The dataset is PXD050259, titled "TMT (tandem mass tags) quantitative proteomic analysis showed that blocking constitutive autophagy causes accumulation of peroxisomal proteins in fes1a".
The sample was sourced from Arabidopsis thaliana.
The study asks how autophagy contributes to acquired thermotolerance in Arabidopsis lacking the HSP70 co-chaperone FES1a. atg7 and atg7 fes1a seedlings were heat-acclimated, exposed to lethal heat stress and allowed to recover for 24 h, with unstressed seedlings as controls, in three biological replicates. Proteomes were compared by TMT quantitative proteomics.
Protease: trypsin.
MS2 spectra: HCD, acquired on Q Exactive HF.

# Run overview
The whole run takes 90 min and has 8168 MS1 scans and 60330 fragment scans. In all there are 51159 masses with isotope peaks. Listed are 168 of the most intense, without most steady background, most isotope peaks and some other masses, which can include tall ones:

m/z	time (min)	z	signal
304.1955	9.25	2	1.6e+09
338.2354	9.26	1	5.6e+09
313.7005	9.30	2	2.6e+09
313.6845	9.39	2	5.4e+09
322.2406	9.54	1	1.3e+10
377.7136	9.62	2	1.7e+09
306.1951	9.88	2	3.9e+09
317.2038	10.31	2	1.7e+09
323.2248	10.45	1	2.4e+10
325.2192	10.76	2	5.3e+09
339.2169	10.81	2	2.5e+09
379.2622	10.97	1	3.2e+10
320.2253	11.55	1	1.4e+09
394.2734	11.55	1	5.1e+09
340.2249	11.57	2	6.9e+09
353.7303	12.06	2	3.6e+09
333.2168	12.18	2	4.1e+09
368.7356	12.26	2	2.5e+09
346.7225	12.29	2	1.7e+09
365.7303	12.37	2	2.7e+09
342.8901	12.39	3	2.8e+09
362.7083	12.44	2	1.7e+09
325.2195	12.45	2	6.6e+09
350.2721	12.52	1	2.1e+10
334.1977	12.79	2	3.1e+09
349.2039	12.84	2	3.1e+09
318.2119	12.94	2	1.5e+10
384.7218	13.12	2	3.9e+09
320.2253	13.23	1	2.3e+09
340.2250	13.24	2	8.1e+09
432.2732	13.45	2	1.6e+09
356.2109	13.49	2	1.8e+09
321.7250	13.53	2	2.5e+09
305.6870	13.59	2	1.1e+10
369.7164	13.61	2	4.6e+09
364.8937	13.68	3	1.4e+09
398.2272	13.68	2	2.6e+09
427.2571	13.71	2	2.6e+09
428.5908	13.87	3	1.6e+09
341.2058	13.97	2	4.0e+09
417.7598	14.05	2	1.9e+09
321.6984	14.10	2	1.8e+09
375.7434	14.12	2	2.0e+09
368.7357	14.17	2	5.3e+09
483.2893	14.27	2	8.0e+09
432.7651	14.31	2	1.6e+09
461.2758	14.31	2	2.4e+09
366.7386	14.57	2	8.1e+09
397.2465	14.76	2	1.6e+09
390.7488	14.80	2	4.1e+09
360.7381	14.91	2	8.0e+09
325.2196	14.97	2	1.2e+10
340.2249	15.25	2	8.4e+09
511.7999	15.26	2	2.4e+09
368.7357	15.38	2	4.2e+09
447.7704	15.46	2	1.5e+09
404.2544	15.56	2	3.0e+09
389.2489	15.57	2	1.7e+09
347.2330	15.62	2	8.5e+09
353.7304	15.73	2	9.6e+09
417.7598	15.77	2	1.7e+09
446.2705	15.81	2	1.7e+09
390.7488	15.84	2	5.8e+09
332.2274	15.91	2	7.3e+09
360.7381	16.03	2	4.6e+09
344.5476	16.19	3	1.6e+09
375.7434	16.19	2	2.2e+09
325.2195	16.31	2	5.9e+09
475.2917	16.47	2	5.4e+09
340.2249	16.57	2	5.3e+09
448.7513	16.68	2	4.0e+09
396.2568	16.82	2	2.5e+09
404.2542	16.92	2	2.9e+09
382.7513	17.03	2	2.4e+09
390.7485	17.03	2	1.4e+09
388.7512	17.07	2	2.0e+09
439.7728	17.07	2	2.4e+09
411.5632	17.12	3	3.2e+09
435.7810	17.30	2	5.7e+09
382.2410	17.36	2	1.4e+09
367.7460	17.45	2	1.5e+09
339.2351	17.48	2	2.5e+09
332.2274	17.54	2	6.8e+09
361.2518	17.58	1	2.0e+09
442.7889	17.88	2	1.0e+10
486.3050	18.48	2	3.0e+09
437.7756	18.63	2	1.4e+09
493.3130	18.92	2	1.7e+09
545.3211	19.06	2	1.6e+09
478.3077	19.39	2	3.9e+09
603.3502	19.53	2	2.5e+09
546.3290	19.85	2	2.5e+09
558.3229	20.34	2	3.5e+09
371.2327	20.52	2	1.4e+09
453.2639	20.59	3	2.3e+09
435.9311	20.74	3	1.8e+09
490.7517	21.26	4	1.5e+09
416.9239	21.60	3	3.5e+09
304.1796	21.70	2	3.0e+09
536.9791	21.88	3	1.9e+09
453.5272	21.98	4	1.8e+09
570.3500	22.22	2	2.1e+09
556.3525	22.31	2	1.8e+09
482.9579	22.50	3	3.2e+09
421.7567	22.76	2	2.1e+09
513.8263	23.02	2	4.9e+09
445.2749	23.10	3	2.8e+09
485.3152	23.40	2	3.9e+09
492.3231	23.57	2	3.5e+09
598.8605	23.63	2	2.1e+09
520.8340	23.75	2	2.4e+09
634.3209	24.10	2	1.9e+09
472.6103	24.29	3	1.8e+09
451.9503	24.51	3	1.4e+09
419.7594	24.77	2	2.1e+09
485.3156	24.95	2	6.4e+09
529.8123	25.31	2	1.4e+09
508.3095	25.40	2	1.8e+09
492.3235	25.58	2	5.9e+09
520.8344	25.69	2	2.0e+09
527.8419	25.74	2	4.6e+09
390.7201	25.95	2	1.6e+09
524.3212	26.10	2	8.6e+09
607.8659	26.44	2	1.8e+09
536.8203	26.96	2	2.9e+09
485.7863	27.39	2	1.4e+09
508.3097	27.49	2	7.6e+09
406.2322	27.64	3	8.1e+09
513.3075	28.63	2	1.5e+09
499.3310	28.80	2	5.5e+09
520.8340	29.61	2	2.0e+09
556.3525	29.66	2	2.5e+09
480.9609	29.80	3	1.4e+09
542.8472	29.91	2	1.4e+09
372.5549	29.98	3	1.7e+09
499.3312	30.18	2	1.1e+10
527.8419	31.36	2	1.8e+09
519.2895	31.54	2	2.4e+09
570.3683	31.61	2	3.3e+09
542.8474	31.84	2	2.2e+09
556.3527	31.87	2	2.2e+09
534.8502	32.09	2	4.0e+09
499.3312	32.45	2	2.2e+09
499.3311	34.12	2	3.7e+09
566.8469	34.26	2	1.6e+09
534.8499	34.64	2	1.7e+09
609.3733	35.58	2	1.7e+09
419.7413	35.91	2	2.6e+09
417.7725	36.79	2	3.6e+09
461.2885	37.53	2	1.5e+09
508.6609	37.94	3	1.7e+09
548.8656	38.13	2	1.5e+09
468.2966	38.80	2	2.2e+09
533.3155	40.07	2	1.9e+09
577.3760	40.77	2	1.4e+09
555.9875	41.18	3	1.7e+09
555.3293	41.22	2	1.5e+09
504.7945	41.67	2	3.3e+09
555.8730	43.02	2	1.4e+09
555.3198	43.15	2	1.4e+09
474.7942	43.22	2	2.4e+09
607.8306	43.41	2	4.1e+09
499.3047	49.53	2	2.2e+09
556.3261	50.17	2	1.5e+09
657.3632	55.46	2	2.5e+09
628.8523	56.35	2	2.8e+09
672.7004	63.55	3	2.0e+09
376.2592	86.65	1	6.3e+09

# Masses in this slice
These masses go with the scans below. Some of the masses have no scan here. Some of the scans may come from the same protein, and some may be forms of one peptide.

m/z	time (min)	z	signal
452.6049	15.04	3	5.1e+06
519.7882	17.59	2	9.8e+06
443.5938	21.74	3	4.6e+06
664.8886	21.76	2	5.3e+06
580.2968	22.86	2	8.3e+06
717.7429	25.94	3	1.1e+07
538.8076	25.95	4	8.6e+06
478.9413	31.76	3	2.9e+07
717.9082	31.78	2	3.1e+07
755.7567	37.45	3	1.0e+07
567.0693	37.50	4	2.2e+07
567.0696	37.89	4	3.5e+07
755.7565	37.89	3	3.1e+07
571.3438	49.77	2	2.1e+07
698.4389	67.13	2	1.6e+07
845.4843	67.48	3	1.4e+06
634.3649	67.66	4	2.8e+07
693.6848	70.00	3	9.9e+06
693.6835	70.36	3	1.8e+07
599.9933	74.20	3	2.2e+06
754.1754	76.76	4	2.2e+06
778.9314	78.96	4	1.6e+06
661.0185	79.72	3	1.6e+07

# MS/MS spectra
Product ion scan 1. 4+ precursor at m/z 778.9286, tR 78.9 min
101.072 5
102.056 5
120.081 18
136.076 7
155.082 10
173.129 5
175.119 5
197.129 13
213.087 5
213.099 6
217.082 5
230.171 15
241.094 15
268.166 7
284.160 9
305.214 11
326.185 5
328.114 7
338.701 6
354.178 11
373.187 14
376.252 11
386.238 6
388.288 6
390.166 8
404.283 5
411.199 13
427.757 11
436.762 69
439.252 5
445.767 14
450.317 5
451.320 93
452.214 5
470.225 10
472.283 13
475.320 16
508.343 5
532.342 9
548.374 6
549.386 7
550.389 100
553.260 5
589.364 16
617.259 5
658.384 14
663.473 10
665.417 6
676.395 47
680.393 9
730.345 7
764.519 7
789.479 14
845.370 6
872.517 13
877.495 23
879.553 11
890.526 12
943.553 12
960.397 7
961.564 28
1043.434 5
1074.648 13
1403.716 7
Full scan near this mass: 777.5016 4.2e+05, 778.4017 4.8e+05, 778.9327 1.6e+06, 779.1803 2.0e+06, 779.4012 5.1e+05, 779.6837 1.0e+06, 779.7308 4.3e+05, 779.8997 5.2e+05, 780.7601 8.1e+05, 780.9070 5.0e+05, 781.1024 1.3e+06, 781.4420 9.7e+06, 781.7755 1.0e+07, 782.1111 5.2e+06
Identified fragments:
y1	451.320
y2	550.389
y3	663.473
y4	764.519
y5	879.553
b1	376.252
b2	475.320
b3	532.342
b4	589.364
b5	676.395
b6	789.479
b7	890.526
b8	961.564
b9	1074.648
b5-H2O	658.384
b7-H2O	872.517
b8-H2O	943.553
int. PG	155.082
int. DT	217.082
int. IPG	268.166
int. PGLSD	470.225
int. PGLSDM[Oxidation]	617.259
intact tag	305.214
Peptide: [TMTpro]-AVGGSLTAIPGLSDM[Oxidation]IDDTVDTIVK[TMTpro]
Match confidence: very high, 98%
From: Calcium-dependent lipid-binding protein (CLB, Q9LEX1)

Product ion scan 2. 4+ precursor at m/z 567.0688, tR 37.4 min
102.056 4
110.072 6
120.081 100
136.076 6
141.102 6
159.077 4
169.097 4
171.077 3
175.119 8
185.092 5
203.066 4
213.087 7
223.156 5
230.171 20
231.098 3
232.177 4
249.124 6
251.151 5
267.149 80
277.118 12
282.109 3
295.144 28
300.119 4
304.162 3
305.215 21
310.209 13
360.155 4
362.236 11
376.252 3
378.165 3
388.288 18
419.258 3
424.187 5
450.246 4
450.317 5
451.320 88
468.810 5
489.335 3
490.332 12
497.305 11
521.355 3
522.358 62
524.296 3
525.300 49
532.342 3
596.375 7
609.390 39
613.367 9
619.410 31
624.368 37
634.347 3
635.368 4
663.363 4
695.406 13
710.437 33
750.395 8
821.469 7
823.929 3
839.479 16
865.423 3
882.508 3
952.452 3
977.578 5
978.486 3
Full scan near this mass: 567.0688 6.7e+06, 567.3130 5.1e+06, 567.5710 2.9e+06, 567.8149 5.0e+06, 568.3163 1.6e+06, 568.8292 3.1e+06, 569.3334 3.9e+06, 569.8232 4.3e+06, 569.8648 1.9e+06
Identified fragments:
y1	451.320
y2	522.358
y3	619.410
y3++	310.209
y9+++	524.296
b1	362.236
b2	525.300
b3	624.368
b4	695.406
b10++	823.929
a2	497.305
a3	596.375
int. N[Deamidated]SK[TMTpro]	635.368
int. K[TMTpro]DD	663.363
int. N[Deamidated]SK[TMTpro]D	750.395
imm Y	136.076
intact tag	305.215
Peptide: [TMTpro]-GYVASN[Deamidated]SK[TMTpro]DDPAK[TMTpro]
Match confidence: high, 90%
From: Elongation factor 1-alpha 1 (A1, P0DH99)

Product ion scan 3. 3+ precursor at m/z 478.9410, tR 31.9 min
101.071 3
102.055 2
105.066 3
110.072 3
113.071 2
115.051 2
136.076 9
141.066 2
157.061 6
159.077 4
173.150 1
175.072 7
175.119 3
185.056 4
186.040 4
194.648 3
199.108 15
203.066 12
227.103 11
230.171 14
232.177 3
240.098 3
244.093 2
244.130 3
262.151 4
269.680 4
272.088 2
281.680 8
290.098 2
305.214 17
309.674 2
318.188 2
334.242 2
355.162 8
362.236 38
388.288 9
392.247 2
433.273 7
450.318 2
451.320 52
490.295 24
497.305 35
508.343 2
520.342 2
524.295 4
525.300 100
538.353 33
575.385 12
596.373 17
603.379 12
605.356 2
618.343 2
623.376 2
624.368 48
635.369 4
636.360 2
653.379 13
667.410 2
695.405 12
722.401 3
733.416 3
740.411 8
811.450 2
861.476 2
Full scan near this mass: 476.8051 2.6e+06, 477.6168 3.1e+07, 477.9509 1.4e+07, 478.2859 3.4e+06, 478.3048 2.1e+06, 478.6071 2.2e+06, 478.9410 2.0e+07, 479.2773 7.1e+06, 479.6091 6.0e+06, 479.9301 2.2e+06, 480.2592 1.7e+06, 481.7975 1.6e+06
Against scan 2, this peptide measures about 830.44 Da lighter. Shared peaks include that scan's b1, b2, b3, b4 and y1.
Identified fragments:
y1	451.320
y2	538.353
y2++	269.680
y3	653.379
y4	740.411
y5	811.450
b1	362.236
b2	525.300
b3	624.368
b4	695.405
y2-H2O	520.342
y3-H2O	635.369
y3-H2O++	318.188
y4-H2O	722.401
a1	334.242
a2	497.305
a3	596.373
a4	667.410
int. AS-H2O	141.066
int. AS	159.077
int. SN[Deamidated]-CO	175.072
int. SN[Deamidated]-H2O	185.056
int. SN[Deamidated]	203.066
int. SN[Deamidated]S-H2O	272.088
int. SN[Deamidated]S	290.098
imm Y	136.076
intact tag	305.214
Peptide: [TMTpro]-GYVASN[Deamidated]SK[TMTpro]
Match confidence: very high, 99%
From: Elongation factor 1-alpha 1 (A1, P0DH99)

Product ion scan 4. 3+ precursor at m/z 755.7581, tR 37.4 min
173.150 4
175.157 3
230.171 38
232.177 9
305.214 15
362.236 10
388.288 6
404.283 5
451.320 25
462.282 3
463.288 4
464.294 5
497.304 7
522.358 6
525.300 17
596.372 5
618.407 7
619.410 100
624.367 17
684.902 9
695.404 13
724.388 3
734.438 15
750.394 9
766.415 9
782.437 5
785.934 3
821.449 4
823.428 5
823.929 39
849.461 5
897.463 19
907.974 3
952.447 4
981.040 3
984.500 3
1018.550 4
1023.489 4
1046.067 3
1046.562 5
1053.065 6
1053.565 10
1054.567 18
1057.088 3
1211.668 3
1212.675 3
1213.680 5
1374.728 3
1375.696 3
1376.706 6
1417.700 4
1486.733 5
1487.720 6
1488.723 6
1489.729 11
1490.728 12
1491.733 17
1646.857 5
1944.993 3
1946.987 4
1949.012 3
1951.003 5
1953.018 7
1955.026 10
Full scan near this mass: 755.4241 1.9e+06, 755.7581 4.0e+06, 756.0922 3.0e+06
Same neutral mass as scan 2, in a different charge state and at about the same time. Shared peaks include scan 2's b1, b2, b3, b4, b10++, y1, y2 and y3.
Identified fragments:
y1	451.320
y2	522.358
y3	619.410
y4	734.438
y5	849.461
y7++	684.902
y9++	785.934
y10++	821.449
b1	362.236
b2	525.300
b3	624.367
b4	695.404
b5	782.437
b6	897.463
b7	984.500
b9++	766.415
b10	1646.857
b10++	823.929
b12++	907.974
a2	497.304
a3	596.372
int. N[Deamidated]SK[TMTpro]D	750.394
intact tag	305.214
Peptide: [TMTpro]-GYVASN[Deamidated]SK[TMTpro]DDPAK[TMTpro]
Match confidence: very high, 99%
From: Elongation factor 1-alpha 1 (A1, P0DH99)

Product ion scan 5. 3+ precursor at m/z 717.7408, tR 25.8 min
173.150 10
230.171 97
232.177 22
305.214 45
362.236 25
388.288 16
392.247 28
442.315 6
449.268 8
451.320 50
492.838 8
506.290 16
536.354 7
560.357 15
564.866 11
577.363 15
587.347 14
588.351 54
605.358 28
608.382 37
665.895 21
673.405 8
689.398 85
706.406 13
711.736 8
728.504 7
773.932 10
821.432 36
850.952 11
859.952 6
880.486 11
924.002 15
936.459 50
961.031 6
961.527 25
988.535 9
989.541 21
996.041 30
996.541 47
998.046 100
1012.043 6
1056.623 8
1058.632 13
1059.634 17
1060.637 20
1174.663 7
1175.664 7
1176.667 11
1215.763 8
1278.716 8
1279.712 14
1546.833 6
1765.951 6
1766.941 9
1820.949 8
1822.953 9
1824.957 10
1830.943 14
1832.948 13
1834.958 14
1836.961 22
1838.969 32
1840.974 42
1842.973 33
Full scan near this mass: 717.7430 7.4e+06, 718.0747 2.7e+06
Identified fragments:
y1	451.320
y2++	442.315
y3++	492.838
y4++	536.354
y5++	564.866
y6	1215.763
y6++	608.382
y7++	665.895
y9++	773.932
y12++	880.486
b1	392.247
b2	449.268
b3	506.290
b4	605.358
b5	706.406
b6	821.432
b7	936.459
b12++	850.952
b4-H2O	587.347
a4	577.363
p-H2O+++	711.736
intact tag	305.214
Peptide: [TMTpro]-SGGVTDDSGSTK[TMTpro]K[TMTpro]
Match confidence: very high, 99%
From: Fasciclin-like arabinogalactan protein 9 (FLA9, Q9ZWA8)

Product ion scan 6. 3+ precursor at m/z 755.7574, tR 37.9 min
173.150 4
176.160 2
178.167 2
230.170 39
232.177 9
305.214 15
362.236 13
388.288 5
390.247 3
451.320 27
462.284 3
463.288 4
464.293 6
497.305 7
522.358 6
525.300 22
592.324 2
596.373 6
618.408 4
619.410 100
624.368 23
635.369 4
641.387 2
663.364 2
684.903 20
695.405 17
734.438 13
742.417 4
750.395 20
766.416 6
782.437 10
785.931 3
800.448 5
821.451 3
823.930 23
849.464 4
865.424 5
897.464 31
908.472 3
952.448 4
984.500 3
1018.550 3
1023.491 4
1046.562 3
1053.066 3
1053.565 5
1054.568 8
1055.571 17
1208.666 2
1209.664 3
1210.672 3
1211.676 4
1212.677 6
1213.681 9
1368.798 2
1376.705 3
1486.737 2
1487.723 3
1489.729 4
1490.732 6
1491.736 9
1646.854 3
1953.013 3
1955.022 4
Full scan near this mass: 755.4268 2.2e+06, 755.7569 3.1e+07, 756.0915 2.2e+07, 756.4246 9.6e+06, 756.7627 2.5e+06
The same precursor as scan 4. Shared peaks include scan 4's y1, y2, y3, y4, y5, y7++, y9++ and y10++.
Identified fragments:
y1	451.320
y2	522.358
y3	619.410
y4	734.438
y5	849.464
y6++	641.387
y7	1368.798
y7++	684.903
y8++	742.417
y9++	785.931
y10++	821.451
b1	362.236
b2	525.300
b3	624.368
b4	695.405
b5	782.437
b6	897.464
b7	984.500
b9++	766.416
b10	1646.854
b10++	823.930
a2	497.305
a3	596.373
int. N[Deamidated]SK[TMTpro]	635.369
int. K[TMTpro]DD	663.364
int. N[Deamidated]SK[TMTpro]D	750.395
intact tag	305.214
Peptide: [TMTpro]-GYVASN[Deamidated]SK[TMTpro]DDPAK[TMTpro]
Match confidence: very high, 99%
From: Elongation factor 1-alpha 1 (A1, P0DH99)

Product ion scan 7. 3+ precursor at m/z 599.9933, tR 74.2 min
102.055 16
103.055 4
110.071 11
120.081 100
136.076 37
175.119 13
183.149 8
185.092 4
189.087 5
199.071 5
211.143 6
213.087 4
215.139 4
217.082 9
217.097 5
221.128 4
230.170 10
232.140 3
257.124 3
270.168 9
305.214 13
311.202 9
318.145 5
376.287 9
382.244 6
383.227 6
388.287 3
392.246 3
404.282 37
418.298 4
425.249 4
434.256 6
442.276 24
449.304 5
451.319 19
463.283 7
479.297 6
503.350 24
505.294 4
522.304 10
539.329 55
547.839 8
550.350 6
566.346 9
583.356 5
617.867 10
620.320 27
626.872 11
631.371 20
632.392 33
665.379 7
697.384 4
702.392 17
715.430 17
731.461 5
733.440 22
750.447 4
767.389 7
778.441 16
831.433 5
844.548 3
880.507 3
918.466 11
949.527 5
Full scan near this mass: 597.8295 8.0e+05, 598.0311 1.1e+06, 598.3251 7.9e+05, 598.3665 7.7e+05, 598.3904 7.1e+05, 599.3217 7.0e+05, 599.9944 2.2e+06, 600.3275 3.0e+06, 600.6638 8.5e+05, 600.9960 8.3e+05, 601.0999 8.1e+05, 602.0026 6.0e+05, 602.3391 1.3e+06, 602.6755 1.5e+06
Identified fragments:
y1	175.119
y2	232.140
y4	442.276
y5	539.329
y5++	270.168
y6	702.392
y7	831.433
y8	918.466
b1	404.282
b2	503.350
b3	632.392
b4	733.440
b5	880.507
y4-NH3	425.249
y5-NH3	522.304
b4-H2O	715.430
b6-H2O	949.527
a1	376.287
int. PL-CO	183.149
int. SE-CO	189.087
int. SE-H2O	199.071
int. PL	211.143
int. SE	217.082
imm E	102.055
imm F	120.081
imm Y	136.076
intact tag	305.214
Peptide: [TMTpro]-VVETFSEYPPLGR
Match confidence: very high, 99%
From: Elongation factor 1-alpha 1 (A1, P0DH99)

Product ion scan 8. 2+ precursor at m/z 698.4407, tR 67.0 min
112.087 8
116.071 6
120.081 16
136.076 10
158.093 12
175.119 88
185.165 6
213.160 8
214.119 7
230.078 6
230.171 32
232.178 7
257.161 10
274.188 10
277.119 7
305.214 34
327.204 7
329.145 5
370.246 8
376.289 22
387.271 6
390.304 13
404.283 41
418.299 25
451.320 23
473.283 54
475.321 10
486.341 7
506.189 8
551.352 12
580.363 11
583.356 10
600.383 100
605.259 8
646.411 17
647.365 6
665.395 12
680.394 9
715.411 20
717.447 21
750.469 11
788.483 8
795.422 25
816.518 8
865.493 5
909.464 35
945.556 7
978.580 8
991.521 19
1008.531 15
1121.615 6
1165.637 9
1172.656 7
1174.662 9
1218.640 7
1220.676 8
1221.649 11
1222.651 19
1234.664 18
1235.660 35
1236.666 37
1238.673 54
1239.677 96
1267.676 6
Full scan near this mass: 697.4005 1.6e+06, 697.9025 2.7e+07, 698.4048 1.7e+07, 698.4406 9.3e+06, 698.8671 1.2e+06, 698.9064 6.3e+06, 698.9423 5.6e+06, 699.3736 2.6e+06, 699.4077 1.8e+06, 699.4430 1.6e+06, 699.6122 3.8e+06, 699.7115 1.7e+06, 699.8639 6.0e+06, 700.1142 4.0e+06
Identified fragments:
y1	451.320
y2	580.363
y4	750.469
y5	865.493
y6	978.580
b1	418.299
b3	646.411
b4	717.447
b5	816.518
b6	945.556
a1	390.304
intact tag	305.214
Peptide: [TMTpro]-ILDAVEK[TMTpro]
Match confidence: moderate, 70%
Runners-up: [TMTpro]-LLDAVEK[TMTpro] (very low, 15%)
Leucine and isoleucine cannot be told apart here.
From: Sucrose-phosphate synthase 1 (SPS1, Q94BT0) (or a close relative)
Probable second peptide in the scan: [TMTpro]-VFEDNVLVR [z=2] - y1 175.119, y2 274.188, y3 387.271, y4 486.341, b2 551.352, y5 600.383, b3 680.394, y6 715.411, b4 795.422, b5 909.464, y8 991.521, b6 1008.531, b7 1121.615

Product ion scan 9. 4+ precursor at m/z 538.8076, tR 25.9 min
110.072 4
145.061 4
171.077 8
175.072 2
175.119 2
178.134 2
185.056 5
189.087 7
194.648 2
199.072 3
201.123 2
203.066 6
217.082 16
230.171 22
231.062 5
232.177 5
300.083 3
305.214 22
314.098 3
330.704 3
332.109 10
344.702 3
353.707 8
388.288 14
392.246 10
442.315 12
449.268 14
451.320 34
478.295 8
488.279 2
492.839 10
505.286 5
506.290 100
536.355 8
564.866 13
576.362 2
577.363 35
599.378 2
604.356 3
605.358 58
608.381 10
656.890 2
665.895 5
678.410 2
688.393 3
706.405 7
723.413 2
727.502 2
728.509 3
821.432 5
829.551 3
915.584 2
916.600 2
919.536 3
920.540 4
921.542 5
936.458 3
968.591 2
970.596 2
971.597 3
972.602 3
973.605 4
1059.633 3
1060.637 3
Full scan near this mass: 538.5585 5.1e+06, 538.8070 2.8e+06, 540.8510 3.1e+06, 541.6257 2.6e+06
Identified fragments:
y1	451.320
y2++	442.315
y3++	492.839
y4++	536.355
y5++	564.866
y6++	608.381
y7++	665.895
y8++	723.413
b1	392.246
b2	449.268
b3	506.290
b4	605.358
b5	706.405
b6	821.432
b7	936.458
y6-H2O++	599.378
y7-H2O++	656.890
b3-H2O	488.279
b5-H2O	688.393
a3	478.295
a4	577.363
a5	678.410
int. SG	145.061
int. ST-H2O	171.077
int. DS-CO	175.072
int. DS-H2O	185.056
int. ST	189.087
int. TD-H2O	199.072
int. VT	201.123
int. DS	203.066
int. TD	217.082
int. DD	231.062
int. TDD-H2O	314.098
int. TDD	332.109
intact tag	305.214
Peptide: [TMTpro]-SGGVTDDSGSTK[TMTpro]K[TMTpro] selected as M+1
Match confidence: very high, 99%
From: Fasciclin-like arabinogalactan protein 9 (FLA9, Q9ZWA8)

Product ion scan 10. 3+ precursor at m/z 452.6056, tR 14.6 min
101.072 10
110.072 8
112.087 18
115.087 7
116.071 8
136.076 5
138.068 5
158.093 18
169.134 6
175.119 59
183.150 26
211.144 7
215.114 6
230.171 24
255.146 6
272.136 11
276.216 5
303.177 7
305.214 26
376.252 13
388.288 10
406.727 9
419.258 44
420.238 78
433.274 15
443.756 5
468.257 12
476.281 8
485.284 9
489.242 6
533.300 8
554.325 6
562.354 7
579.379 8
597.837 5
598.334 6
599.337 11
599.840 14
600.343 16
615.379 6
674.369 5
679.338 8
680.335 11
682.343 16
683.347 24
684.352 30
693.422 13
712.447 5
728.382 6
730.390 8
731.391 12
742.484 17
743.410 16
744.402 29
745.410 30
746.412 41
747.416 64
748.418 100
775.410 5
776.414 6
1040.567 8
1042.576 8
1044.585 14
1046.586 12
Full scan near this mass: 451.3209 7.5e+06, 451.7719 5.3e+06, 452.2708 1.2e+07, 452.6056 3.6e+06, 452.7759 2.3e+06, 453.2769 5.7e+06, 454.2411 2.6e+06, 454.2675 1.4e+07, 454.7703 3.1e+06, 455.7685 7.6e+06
Identified fragments:
y1	175.119
y5	615.379
y6	712.447
b1	419.258
y1-NH3	158.093
y2-H2O	272.136
imm R-NH3	112.087
intact tag	305.214
Peptide: [TMTpro]-NPGAPVLLDR
Match confidence: high, 90%
From: Indole glucosinolate O-methyltransferase 2 (IGMT2, Q9LPU7) (or a close relative)

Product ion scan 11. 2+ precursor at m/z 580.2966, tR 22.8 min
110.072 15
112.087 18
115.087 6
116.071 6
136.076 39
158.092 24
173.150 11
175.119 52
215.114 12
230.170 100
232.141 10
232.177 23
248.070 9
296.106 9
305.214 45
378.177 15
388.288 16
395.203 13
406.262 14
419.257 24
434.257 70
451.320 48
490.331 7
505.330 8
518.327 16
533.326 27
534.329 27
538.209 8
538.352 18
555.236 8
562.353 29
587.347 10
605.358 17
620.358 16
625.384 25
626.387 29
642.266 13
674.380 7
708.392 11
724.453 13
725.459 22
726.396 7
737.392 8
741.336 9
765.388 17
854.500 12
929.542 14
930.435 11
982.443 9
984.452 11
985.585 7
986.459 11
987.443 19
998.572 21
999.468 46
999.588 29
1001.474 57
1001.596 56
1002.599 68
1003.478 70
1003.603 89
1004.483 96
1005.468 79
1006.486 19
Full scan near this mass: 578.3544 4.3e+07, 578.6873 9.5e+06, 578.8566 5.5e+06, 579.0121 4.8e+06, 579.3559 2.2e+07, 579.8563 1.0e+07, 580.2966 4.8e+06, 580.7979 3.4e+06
Identified fragments:
y1	175.119
y2	232.141
y3	395.203
y4	555.236
y5	642.266
y6	741.336
b1	419.257
b2	518.327
b3	605.358
b4	765.388
y1-NH3	158.092
y2-NH3	215.114
y3-NH3	378.177
y4-NH3	538.209
b3-H2O	587.347
a2	490.331
a4	737.392
imm R-NH3	112.087
imm Y	136.076
intact tag	305.214
Peptide: [TMTpro]-NVSC[Carbamidomethyl]YGR
Match confidence: very high, 99%
From: Sucrose-phosphate synthase 1 (SPS1, Q94BT0)

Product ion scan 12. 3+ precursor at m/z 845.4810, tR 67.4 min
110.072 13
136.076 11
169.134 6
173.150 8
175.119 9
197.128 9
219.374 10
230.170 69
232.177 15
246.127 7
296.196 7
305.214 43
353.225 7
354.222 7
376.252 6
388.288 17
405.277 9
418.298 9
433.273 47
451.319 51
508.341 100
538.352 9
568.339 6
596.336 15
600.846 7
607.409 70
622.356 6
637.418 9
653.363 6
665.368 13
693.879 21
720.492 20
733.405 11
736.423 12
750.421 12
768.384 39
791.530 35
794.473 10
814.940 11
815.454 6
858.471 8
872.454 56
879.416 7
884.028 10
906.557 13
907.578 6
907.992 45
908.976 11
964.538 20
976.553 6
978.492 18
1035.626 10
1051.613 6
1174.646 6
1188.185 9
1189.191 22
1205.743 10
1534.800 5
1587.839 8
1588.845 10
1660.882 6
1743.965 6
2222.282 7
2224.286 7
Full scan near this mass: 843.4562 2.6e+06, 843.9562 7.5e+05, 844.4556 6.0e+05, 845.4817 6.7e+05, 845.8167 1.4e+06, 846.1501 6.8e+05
Identified fragments:
y1	451.319
y2	508.341
y3	607.409
y4	720.492
y5	791.530
y6	906.557
y11++	884.028
b1	433.273
b2	596.336
b3	653.363
b4	768.384
b5++	600.846
b6++	665.368
b7++	693.879
b8++	750.421
b9++	814.940
b10++	872.454
a1	405.277
a2	568.339
imm Y	136.076
intact tag	305.214
Peptide: [TMTpro]-QYGDK[TMTpro]EGIEDAIVGK[TMTpro]
Match confidence: very high, 99%
From: Cell cycle control crn (Crooked neck) protein-like (Q8GTX9)

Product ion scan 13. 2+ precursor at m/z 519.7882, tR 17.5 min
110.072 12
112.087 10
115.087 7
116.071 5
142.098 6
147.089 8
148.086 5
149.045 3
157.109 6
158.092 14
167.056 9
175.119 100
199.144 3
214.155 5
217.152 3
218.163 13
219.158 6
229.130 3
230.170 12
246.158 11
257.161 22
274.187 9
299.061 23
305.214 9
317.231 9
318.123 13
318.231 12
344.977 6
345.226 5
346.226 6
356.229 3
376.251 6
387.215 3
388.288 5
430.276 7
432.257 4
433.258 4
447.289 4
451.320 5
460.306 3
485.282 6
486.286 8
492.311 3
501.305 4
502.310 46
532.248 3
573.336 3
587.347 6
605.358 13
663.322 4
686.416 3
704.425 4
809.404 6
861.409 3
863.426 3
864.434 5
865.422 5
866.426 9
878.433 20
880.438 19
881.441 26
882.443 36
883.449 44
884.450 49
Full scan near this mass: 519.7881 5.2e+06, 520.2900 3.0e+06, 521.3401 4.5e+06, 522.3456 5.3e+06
Identified fragments:
y1	175.119
y6	663.322
b1	376.251
b2	447.289
b4	605.358
b5	704.425
y1-H2O	157.109
y1-NH3	158.092
y2-NH3	318.123
b4-H2O	587.347
b5-H2O	686.416
imm R-NH3	112.087
intact tag	305.214
Peptide: [TMTpro]-AAASVC[Carbamidomethyl]R
Match confidence: moderate, 65%
From: Calcium-dependent protein kinase 9 (CPK9, Q38868) (or a close relative), if the peptide is right

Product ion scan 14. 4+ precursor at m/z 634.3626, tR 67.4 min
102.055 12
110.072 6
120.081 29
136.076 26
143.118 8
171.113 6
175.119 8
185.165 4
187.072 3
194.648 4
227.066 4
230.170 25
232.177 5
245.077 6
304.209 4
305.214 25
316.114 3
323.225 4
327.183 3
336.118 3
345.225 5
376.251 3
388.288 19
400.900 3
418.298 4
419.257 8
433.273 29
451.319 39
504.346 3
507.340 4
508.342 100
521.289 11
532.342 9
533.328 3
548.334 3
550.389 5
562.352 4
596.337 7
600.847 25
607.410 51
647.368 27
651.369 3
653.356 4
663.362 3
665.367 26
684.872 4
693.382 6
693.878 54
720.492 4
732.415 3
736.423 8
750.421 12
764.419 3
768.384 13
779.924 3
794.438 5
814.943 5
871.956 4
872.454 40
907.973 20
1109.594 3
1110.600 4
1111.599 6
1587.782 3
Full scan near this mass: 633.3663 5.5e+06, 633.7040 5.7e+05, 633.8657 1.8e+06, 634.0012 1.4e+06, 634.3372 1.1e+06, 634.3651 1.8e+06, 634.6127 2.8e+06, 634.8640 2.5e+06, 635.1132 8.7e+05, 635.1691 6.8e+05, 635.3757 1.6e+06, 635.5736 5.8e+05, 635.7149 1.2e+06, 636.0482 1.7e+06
The same neutral mass as scan 12, at another charge and at about the same time. The peaks in common include scan 12's b7++, b8++, b9++, b10++, y1, y2, y3 and y4.
Identified fragments:
y1	451.319
y2	508.342
y3	607.410
y3++	304.209
y4	720.492
b1	433.273
b2	596.337
b3	653.356
b4	768.384
b5++	600.847
b6++	665.367
b7++	693.878
b8++	750.421
b9++	814.943
b10++	872.454
b11++	907.973
b7-H2O++	684.872
int. GI-CO	143.118
int. GI	171.113
int. EG	187.072
int. ED-H2O	227.066
int. ED	245.077
int. EDA	316.114
int. YGD	336.118
int. DK[TMTpro]	548.334
int. K[TMTpro]E	562.352
imm E	102.055
imm Y	136.076
intact tag	305.214
Peptide: [TMTpro]-QYGDK[TMTpro]EGIEDAIVGK[TMTpro]
Match confidence: very high, 99%
From: Cell cycle control crn (Crooked neck) protein-like (Q8GTX9)

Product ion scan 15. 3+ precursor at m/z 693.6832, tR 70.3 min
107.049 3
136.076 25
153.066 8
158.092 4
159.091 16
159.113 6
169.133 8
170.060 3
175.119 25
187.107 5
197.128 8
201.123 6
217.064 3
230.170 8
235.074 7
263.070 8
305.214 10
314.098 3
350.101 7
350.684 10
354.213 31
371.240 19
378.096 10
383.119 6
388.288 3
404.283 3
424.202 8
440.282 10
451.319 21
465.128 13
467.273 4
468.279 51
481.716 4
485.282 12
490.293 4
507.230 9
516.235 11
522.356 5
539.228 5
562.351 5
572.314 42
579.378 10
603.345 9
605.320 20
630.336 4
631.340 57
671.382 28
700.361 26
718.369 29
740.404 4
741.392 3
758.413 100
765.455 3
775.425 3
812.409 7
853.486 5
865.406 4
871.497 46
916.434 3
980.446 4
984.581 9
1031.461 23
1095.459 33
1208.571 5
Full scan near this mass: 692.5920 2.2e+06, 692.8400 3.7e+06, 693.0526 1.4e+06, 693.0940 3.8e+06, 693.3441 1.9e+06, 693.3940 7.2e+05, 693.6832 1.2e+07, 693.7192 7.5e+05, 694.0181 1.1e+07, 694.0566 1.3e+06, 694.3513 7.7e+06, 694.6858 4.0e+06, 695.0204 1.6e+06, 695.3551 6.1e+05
Identified fragments:
y1	175.119
y3	371.240
y4	485.282
y5	572.314
y6	671.382
y7	758.413
y8	871.497
y9	984.581
b1	468.279
b2	631.340
b3	718.369
b4	865.406
b6	1095.459
y1-NH3	158.092
y3-NH3	354.213
y4-H2O	467.273
y7-H2O	740.404
y7-NH3	741.392
y8-H2O	853.486
b3-H2O	700.361
b5-CH4SO	916.434
b6-CH4SO	1031.461
a1	440.282
a2	603.345
int. SV-CO	159.113
int. PV-CO	169.133
int. SV	187.107
int. PV	197.128
int. LS	201.123
int. SM[Oxidation]-H2O	217.064
int. SM[Oxidation]	235.074
int. M[Oxidation]D	263.070
int. SM[Oxidation]D	350.101
int. M[Oxidation]DD	378.096
int. SM[Oxidation]DD	465.128
imm Y	136.076
intact tag	305.214
Peptide: [TMTpro]-YYSM[Oxidation]DDLLSVSNPVR
Match confidence: very high, 99%
From: Fasciclin-like arabinogalactan protein 9 (FLA9, Q9ZWA8)
Probable second peptide in the scan: [TMTpro]-GGADLGNGDTTC[Carbamidomethyl]DSYTLWQK[TMTpro] [z=4] - y1 451.319, b3 490.293, y2 579.378, b4 605.320, y3 765.455, b6 775.425

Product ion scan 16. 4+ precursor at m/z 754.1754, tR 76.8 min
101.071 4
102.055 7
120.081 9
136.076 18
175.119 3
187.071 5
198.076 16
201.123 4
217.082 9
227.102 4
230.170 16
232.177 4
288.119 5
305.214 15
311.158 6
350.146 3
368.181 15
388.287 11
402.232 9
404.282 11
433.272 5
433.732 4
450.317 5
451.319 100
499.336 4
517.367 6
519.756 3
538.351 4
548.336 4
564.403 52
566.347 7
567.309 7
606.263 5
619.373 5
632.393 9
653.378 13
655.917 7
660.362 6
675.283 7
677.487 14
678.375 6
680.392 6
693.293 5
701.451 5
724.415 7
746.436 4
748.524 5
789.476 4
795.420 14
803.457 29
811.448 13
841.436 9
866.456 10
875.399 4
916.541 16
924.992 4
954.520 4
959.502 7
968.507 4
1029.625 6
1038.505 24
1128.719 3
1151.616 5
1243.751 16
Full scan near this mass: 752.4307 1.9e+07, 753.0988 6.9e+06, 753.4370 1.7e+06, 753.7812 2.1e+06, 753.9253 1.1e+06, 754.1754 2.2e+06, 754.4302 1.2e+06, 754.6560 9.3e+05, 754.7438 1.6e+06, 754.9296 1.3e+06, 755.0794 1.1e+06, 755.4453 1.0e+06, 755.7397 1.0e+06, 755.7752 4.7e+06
Identified fragments:
y1	451.319
y2	564.403
y3	677.487
y4	748.524
b1	404.282
b2	517.367
b3	632.393
b4	746.436
b5	803.457
b6	916.541
b7	1029.625
b14++	924.992
b15++	968.507
b15-H2O++	959.502
int. SI	201.123
int. SE	217.082
int. SEA	288.119
int. DPH	350.146
int. PHDQQ	606.263
int. PHDQQS	693.293
imm Q	101.071
imm E	102.055
intact tag	305.214
Peptide: [TMTpro]-VLDNGLLVDPHDQQSISEALLK[TMTpro] selected as M+1
Match confidence: very high, 98%
From: Sucrose-phosphate synthase 1 (SPS1, Q94BT0)

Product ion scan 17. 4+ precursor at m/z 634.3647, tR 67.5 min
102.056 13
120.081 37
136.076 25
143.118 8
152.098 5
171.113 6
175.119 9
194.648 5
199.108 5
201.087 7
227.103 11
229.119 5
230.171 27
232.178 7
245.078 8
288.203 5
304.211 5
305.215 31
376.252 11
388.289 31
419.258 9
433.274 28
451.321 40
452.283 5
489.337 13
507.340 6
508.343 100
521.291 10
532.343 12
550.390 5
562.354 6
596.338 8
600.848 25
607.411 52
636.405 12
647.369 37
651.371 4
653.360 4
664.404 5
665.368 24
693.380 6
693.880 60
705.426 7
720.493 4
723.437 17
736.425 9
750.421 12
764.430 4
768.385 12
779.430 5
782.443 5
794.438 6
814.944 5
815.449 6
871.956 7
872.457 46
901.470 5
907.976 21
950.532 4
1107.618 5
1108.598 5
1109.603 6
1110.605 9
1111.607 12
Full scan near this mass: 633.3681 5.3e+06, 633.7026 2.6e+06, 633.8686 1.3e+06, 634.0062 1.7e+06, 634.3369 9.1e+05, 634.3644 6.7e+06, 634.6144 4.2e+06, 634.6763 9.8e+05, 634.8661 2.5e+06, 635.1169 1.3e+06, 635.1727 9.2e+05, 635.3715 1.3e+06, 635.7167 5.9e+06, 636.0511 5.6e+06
Same precursor as scan 14 and at about the same time. The peaks in common include that scan's b9++, b10++, b11++, y1, y2, y3, y3++ and y4.
Identified fragments:
y1	451.321
y2	508.343
y3	607.411
y3++	304.211
y4	720.493
b1	433.274
b2	596.338
b3	653.360
b4	768.385
b5++	600.848
b6++	665.368
b7++	693.880
b8++	750.421
b9++	814.944
b10++	872.457
b11++	907.976
int. GI-CO	143.118
int. GI	171.113
int. ED	245.078
int. K[TMTpro]E	562.354
imm E	102.056
imm Y	136.076
intact tag	305.215
b9++ 13C	815.449
Peptide: [TMTpro]-QYGDK[TMTpro]EGIEDAIVGK[TMTpro]
Match confidence: very high, 99%
From: Cell cycle control crn (Crooked neck) protein-like (Q8GTX9)

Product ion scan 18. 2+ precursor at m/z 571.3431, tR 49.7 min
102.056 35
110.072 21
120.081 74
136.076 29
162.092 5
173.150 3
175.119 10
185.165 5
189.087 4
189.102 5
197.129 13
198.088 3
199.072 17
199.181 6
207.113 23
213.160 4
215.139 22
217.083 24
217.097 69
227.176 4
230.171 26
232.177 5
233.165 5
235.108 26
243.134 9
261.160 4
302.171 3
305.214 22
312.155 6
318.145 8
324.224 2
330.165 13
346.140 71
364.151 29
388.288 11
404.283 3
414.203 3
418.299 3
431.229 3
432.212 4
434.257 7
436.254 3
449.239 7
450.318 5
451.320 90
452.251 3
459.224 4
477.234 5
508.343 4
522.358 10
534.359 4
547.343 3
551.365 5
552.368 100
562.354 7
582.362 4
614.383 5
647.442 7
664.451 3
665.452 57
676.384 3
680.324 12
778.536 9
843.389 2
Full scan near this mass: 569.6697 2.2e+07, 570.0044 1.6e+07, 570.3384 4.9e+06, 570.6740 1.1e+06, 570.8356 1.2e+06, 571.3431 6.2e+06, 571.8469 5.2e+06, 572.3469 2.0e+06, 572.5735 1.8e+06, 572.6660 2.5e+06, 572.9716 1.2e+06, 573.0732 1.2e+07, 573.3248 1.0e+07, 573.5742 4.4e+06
Identified fragments:
y1	451.320
y2	552.368
y3	665.452
y4	778.536
b2	235.108
b3	364.151
b4	477.234
y2-H2O	534.359
y3-H2O	647.442
b2-H2O	217.097
b3-H2O	346.140
b4-H2O	459.224
a2	207.113
a4	449.239
int. SE-CO	189.087
int. LT-H2O	197.129
int. SE-H2O	199.072
int. IL-CO	199.181
int. LT	215.139
int. SE	217.083
int. IL	227.176
int. EI	243.134
int. SEI-H2O	312.155
int. SEI	330.165
imm E	102.056
imm F	120.081
intact tag	305.214
Peptide: FSEILTK[TMTpro]
Match confidence: very high, 98%
From: Elongation factor 1-alpha 1 (A1, P0DH99)

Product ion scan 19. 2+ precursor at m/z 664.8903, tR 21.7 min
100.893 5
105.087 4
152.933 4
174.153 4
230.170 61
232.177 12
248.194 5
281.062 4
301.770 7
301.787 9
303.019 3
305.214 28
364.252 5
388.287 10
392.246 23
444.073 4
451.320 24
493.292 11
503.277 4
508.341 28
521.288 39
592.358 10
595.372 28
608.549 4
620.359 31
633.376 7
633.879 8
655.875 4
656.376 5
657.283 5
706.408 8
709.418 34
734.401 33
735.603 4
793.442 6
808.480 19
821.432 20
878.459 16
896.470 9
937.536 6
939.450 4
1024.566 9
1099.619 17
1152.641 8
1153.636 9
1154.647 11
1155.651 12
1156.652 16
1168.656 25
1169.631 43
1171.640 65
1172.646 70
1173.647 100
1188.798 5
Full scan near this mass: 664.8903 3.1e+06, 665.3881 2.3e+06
Identified fragments:
y1	451.320
y2	508.341
y3	595.372
y4	709.418
y5	808.480
y6	937.536
b1	392.246
b2	521.288
b3	620.359
b4	734.401
b5	821.432
b6	878.459
b2-H2O	503.277
a1	364.252
a2	493.292
a3	592.358
a4	706.408
a5	793.442
p-H2O++	655.875
p-NH3++	656.376
intact tag	305.214
Peptide: [TMTpro]-SEVNSGK[TMTpro]
Match confidence: very high, 99%
From: Sucrose-phosphate synthase 1 (SPS1, Q94BT0)

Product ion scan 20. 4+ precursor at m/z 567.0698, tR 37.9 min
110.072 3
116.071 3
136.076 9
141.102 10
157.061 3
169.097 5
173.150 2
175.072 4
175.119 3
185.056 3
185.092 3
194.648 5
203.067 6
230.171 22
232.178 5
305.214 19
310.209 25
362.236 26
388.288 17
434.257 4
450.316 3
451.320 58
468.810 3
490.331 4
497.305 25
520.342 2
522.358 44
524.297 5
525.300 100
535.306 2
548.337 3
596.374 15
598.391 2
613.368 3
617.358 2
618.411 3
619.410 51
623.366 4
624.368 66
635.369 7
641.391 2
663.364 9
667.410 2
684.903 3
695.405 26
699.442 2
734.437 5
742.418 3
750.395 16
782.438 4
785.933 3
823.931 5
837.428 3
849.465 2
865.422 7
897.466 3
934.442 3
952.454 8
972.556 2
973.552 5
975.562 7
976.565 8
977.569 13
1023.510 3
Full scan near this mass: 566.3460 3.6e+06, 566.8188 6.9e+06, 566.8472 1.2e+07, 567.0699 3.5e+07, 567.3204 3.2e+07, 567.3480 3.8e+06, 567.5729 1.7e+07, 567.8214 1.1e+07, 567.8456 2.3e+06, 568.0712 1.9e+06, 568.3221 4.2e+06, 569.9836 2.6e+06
The same neutral mass as scan 6, at another charge and at about the same time. Shared peaks include that scan's y2, y3, y4, y5, y6++, y7++, y8++ and y9++.
Identified fragments:
y1	451.320
y2	522.358
y3	619.410
y3++	310.209
y4	734.437
y5	849.465
y6++	641.391
y7++	684.903
y8++	742.418
y9++	785.933
y9+++	524.297
b1	362.236
b2	525.300
b3	624.368
b4	695.405
b5	782.438
b6	897.466
b10++	823.931
a2	497.305
a3	596.374
a4	667.410
int. PA-CO	141.102
int. PA	169.097
int. SN[Deamidated]-CO	175.072
int. SN[Deamidated]-H2O	185.056
int. SN[Deamidated]	203.067
int. SK[TMTpro]	520.342
int. K[TMTpro]D	548.337
int. N[Deamidated]SK[TMTpro]-H2O	617.358
int. N[Deamidated]SK[TMTpro]	635.369
int. K[TMTpro]DD	663.364
int. N[Deamidated]SK[TMTpro]D	750.395
imm Y	136.076
intact tag	305.214
Peptide: [TMTpro]-GYVASN[Deamidated]SK[TMTpro]DDPAK[TMTpro]
Match confidence: very high, 99%
From: Elongation factor 1-alpha 1 (A1, P0DH99)

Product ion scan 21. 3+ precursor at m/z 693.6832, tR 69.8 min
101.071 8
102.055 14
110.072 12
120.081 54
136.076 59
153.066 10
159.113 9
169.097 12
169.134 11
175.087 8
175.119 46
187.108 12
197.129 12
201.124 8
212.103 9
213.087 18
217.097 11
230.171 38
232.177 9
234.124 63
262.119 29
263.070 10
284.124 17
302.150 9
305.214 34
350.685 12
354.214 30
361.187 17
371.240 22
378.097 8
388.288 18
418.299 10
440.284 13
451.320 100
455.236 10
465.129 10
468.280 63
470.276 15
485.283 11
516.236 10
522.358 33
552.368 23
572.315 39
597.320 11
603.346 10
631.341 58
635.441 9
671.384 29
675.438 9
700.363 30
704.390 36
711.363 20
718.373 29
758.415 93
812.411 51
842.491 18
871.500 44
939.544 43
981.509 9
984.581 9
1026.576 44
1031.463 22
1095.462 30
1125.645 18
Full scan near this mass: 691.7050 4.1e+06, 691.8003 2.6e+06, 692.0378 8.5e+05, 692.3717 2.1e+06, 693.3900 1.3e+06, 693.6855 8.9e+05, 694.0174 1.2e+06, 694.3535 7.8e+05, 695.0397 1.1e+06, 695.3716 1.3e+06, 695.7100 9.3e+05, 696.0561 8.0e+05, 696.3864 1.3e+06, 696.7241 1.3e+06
The same precursor as scan 15. Recurring here: scan 15's y1, y3, y4, y5, y6, y7, y8 and y9.
Identified fragments:
y1	175.119
y3	371.240
y4	485.283
y5	572.315
y6	671.384
y7	758.415
y8	871.500
y9	984.581
b1	468.280
b2	631.341
b3	718.373
b6	1095.462
y3-NH3	354.214
b3-H2O	700.363
b6-CH4SO	1031.463
a1	440.284
a2	603.346
int. M[Oxidation]DD	378.097
int. SM[Oxidation]DD	465.129
imm Y	136.076
intact tag	305.214
Peptide: [TMTpro]-YYSM[Oxidation]DDLLSVSNPVR
Match confidence: very high, 99%
From: Fasciclin-like arabinogalactan protein 9 (FLA9, Q9ZWA8)

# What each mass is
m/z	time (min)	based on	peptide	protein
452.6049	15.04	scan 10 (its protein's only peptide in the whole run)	[TMTpro]-NPGAPVLLDR	IGMT2 (or a close relative) (rests on one peptide)
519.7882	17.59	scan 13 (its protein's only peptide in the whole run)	[TMTpro]-AAASVC[Carbamidomethyl]R (uncertain)	CPK9 (or a close relative), if the peptide is right (rests on one peptide)
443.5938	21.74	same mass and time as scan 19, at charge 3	[TMTpro]-SEVNSGK[TMTpro]	SPS1
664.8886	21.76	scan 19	[TMTpro]-SEVNSGK[TMTpro]	SPS1
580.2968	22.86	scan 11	[TMTpro]-NVSC[Carbamidomethyl]YGR	SPS1
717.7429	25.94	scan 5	[TMTpro]-SGGVTDDSGSTK[TMTpro]K[TMTpro]	FLA9
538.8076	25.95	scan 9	[TMTpro]-SGGVTDDSGSTK[TMTpro]K[TMTpro] selected as M+1	FLA9
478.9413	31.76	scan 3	[TMTpro]-GYVASN[Deamidated]SK[TMTpro]	A1
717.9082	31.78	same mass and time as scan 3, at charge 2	[TMTpro]-GYVASN[Deamidated]SK[TMTpro]	A1
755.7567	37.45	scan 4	[TMTpro]-GYVASN[Deamidated]SK[TMTpro]DDPAK[TMTpro]	A1
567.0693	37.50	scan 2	[TMTpro]-GYVASN[Deamidated]SK[TMTpro]DDPAK[TMTpro]	A1
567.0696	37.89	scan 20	[TMTpro]-GYVASN[Deamidated]SK[TMTpro]DDPAK[TMTpro]	A1
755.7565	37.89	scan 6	[TMTpro]-GYVASN[Deamidated]SK[TMTpro]DDPAK[TMTpro]	A1
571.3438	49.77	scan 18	FSEILTK[TMTpro]	A1
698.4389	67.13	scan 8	[TMTpro]-ILDAVEK[TMTpro] (I or L uncertain)	SPS1 (or a close relative)
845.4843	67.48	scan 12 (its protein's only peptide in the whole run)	[TMTpro]-QYGDK[TMTpro]EGIEDAIVGK[TMTpro]	Cell cycle control crn (Crooked neck) protein-like (Q8GTX9) (rests on one peptide)
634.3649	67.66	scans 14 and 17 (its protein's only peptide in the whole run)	[TMTpro]-QYGDK[TMTpro]EGIEDAIVGK[TMTpro]	Cell cycle control crn (Crooked neck) protein-like (Q8GTX9) (rests on one peptide)
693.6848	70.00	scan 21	[TMTpro]-YYSM[Oxidation]DDLLSVSNPVR	FLA9
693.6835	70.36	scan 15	[TMTpro]-YYSM[Oxidation]DDLLSVSNPVR	FLA9
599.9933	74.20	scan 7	[TMTpro]-VVETFSEYPPLGR	A1
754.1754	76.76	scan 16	[TMTpro]-VLDNGLLVDPHDQQSISEALLK[TMTpro] selected as M+1	SPS1
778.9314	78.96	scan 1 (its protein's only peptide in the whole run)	[TMTpro]-AVGGSLTAIPGLSDM[Oxidation]IDDTVDTIVK[TMTpro]	CLB (rests on one peptide)
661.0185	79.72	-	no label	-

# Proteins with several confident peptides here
- Scans 2, 3, 4, 6, 7, 18 and 20: 4 peptides of Elongation factor 1-alpha 1 (A1, P0DH99). These scans cover residues 311-323, 360-366 and 399-411 of its 449 residues.
- Scans 5, 9, 15 and 21: 2 peptides of Fasciclin-like arabinogalactan protein 9 (FLA9, Q9ZWA8). These scans cover residues 115-129 and 203-215 of its 247 residues.
- Scans 8, 11, 16 and 19: 4 peptides of Sucrose-phosphate synthase 1 (SPS1, Q94BT0). These scans cover residues 416-422, 609-630, 751-757 and 787-793 of its 1043 residues. 1 of the peptides could also come from a close relative.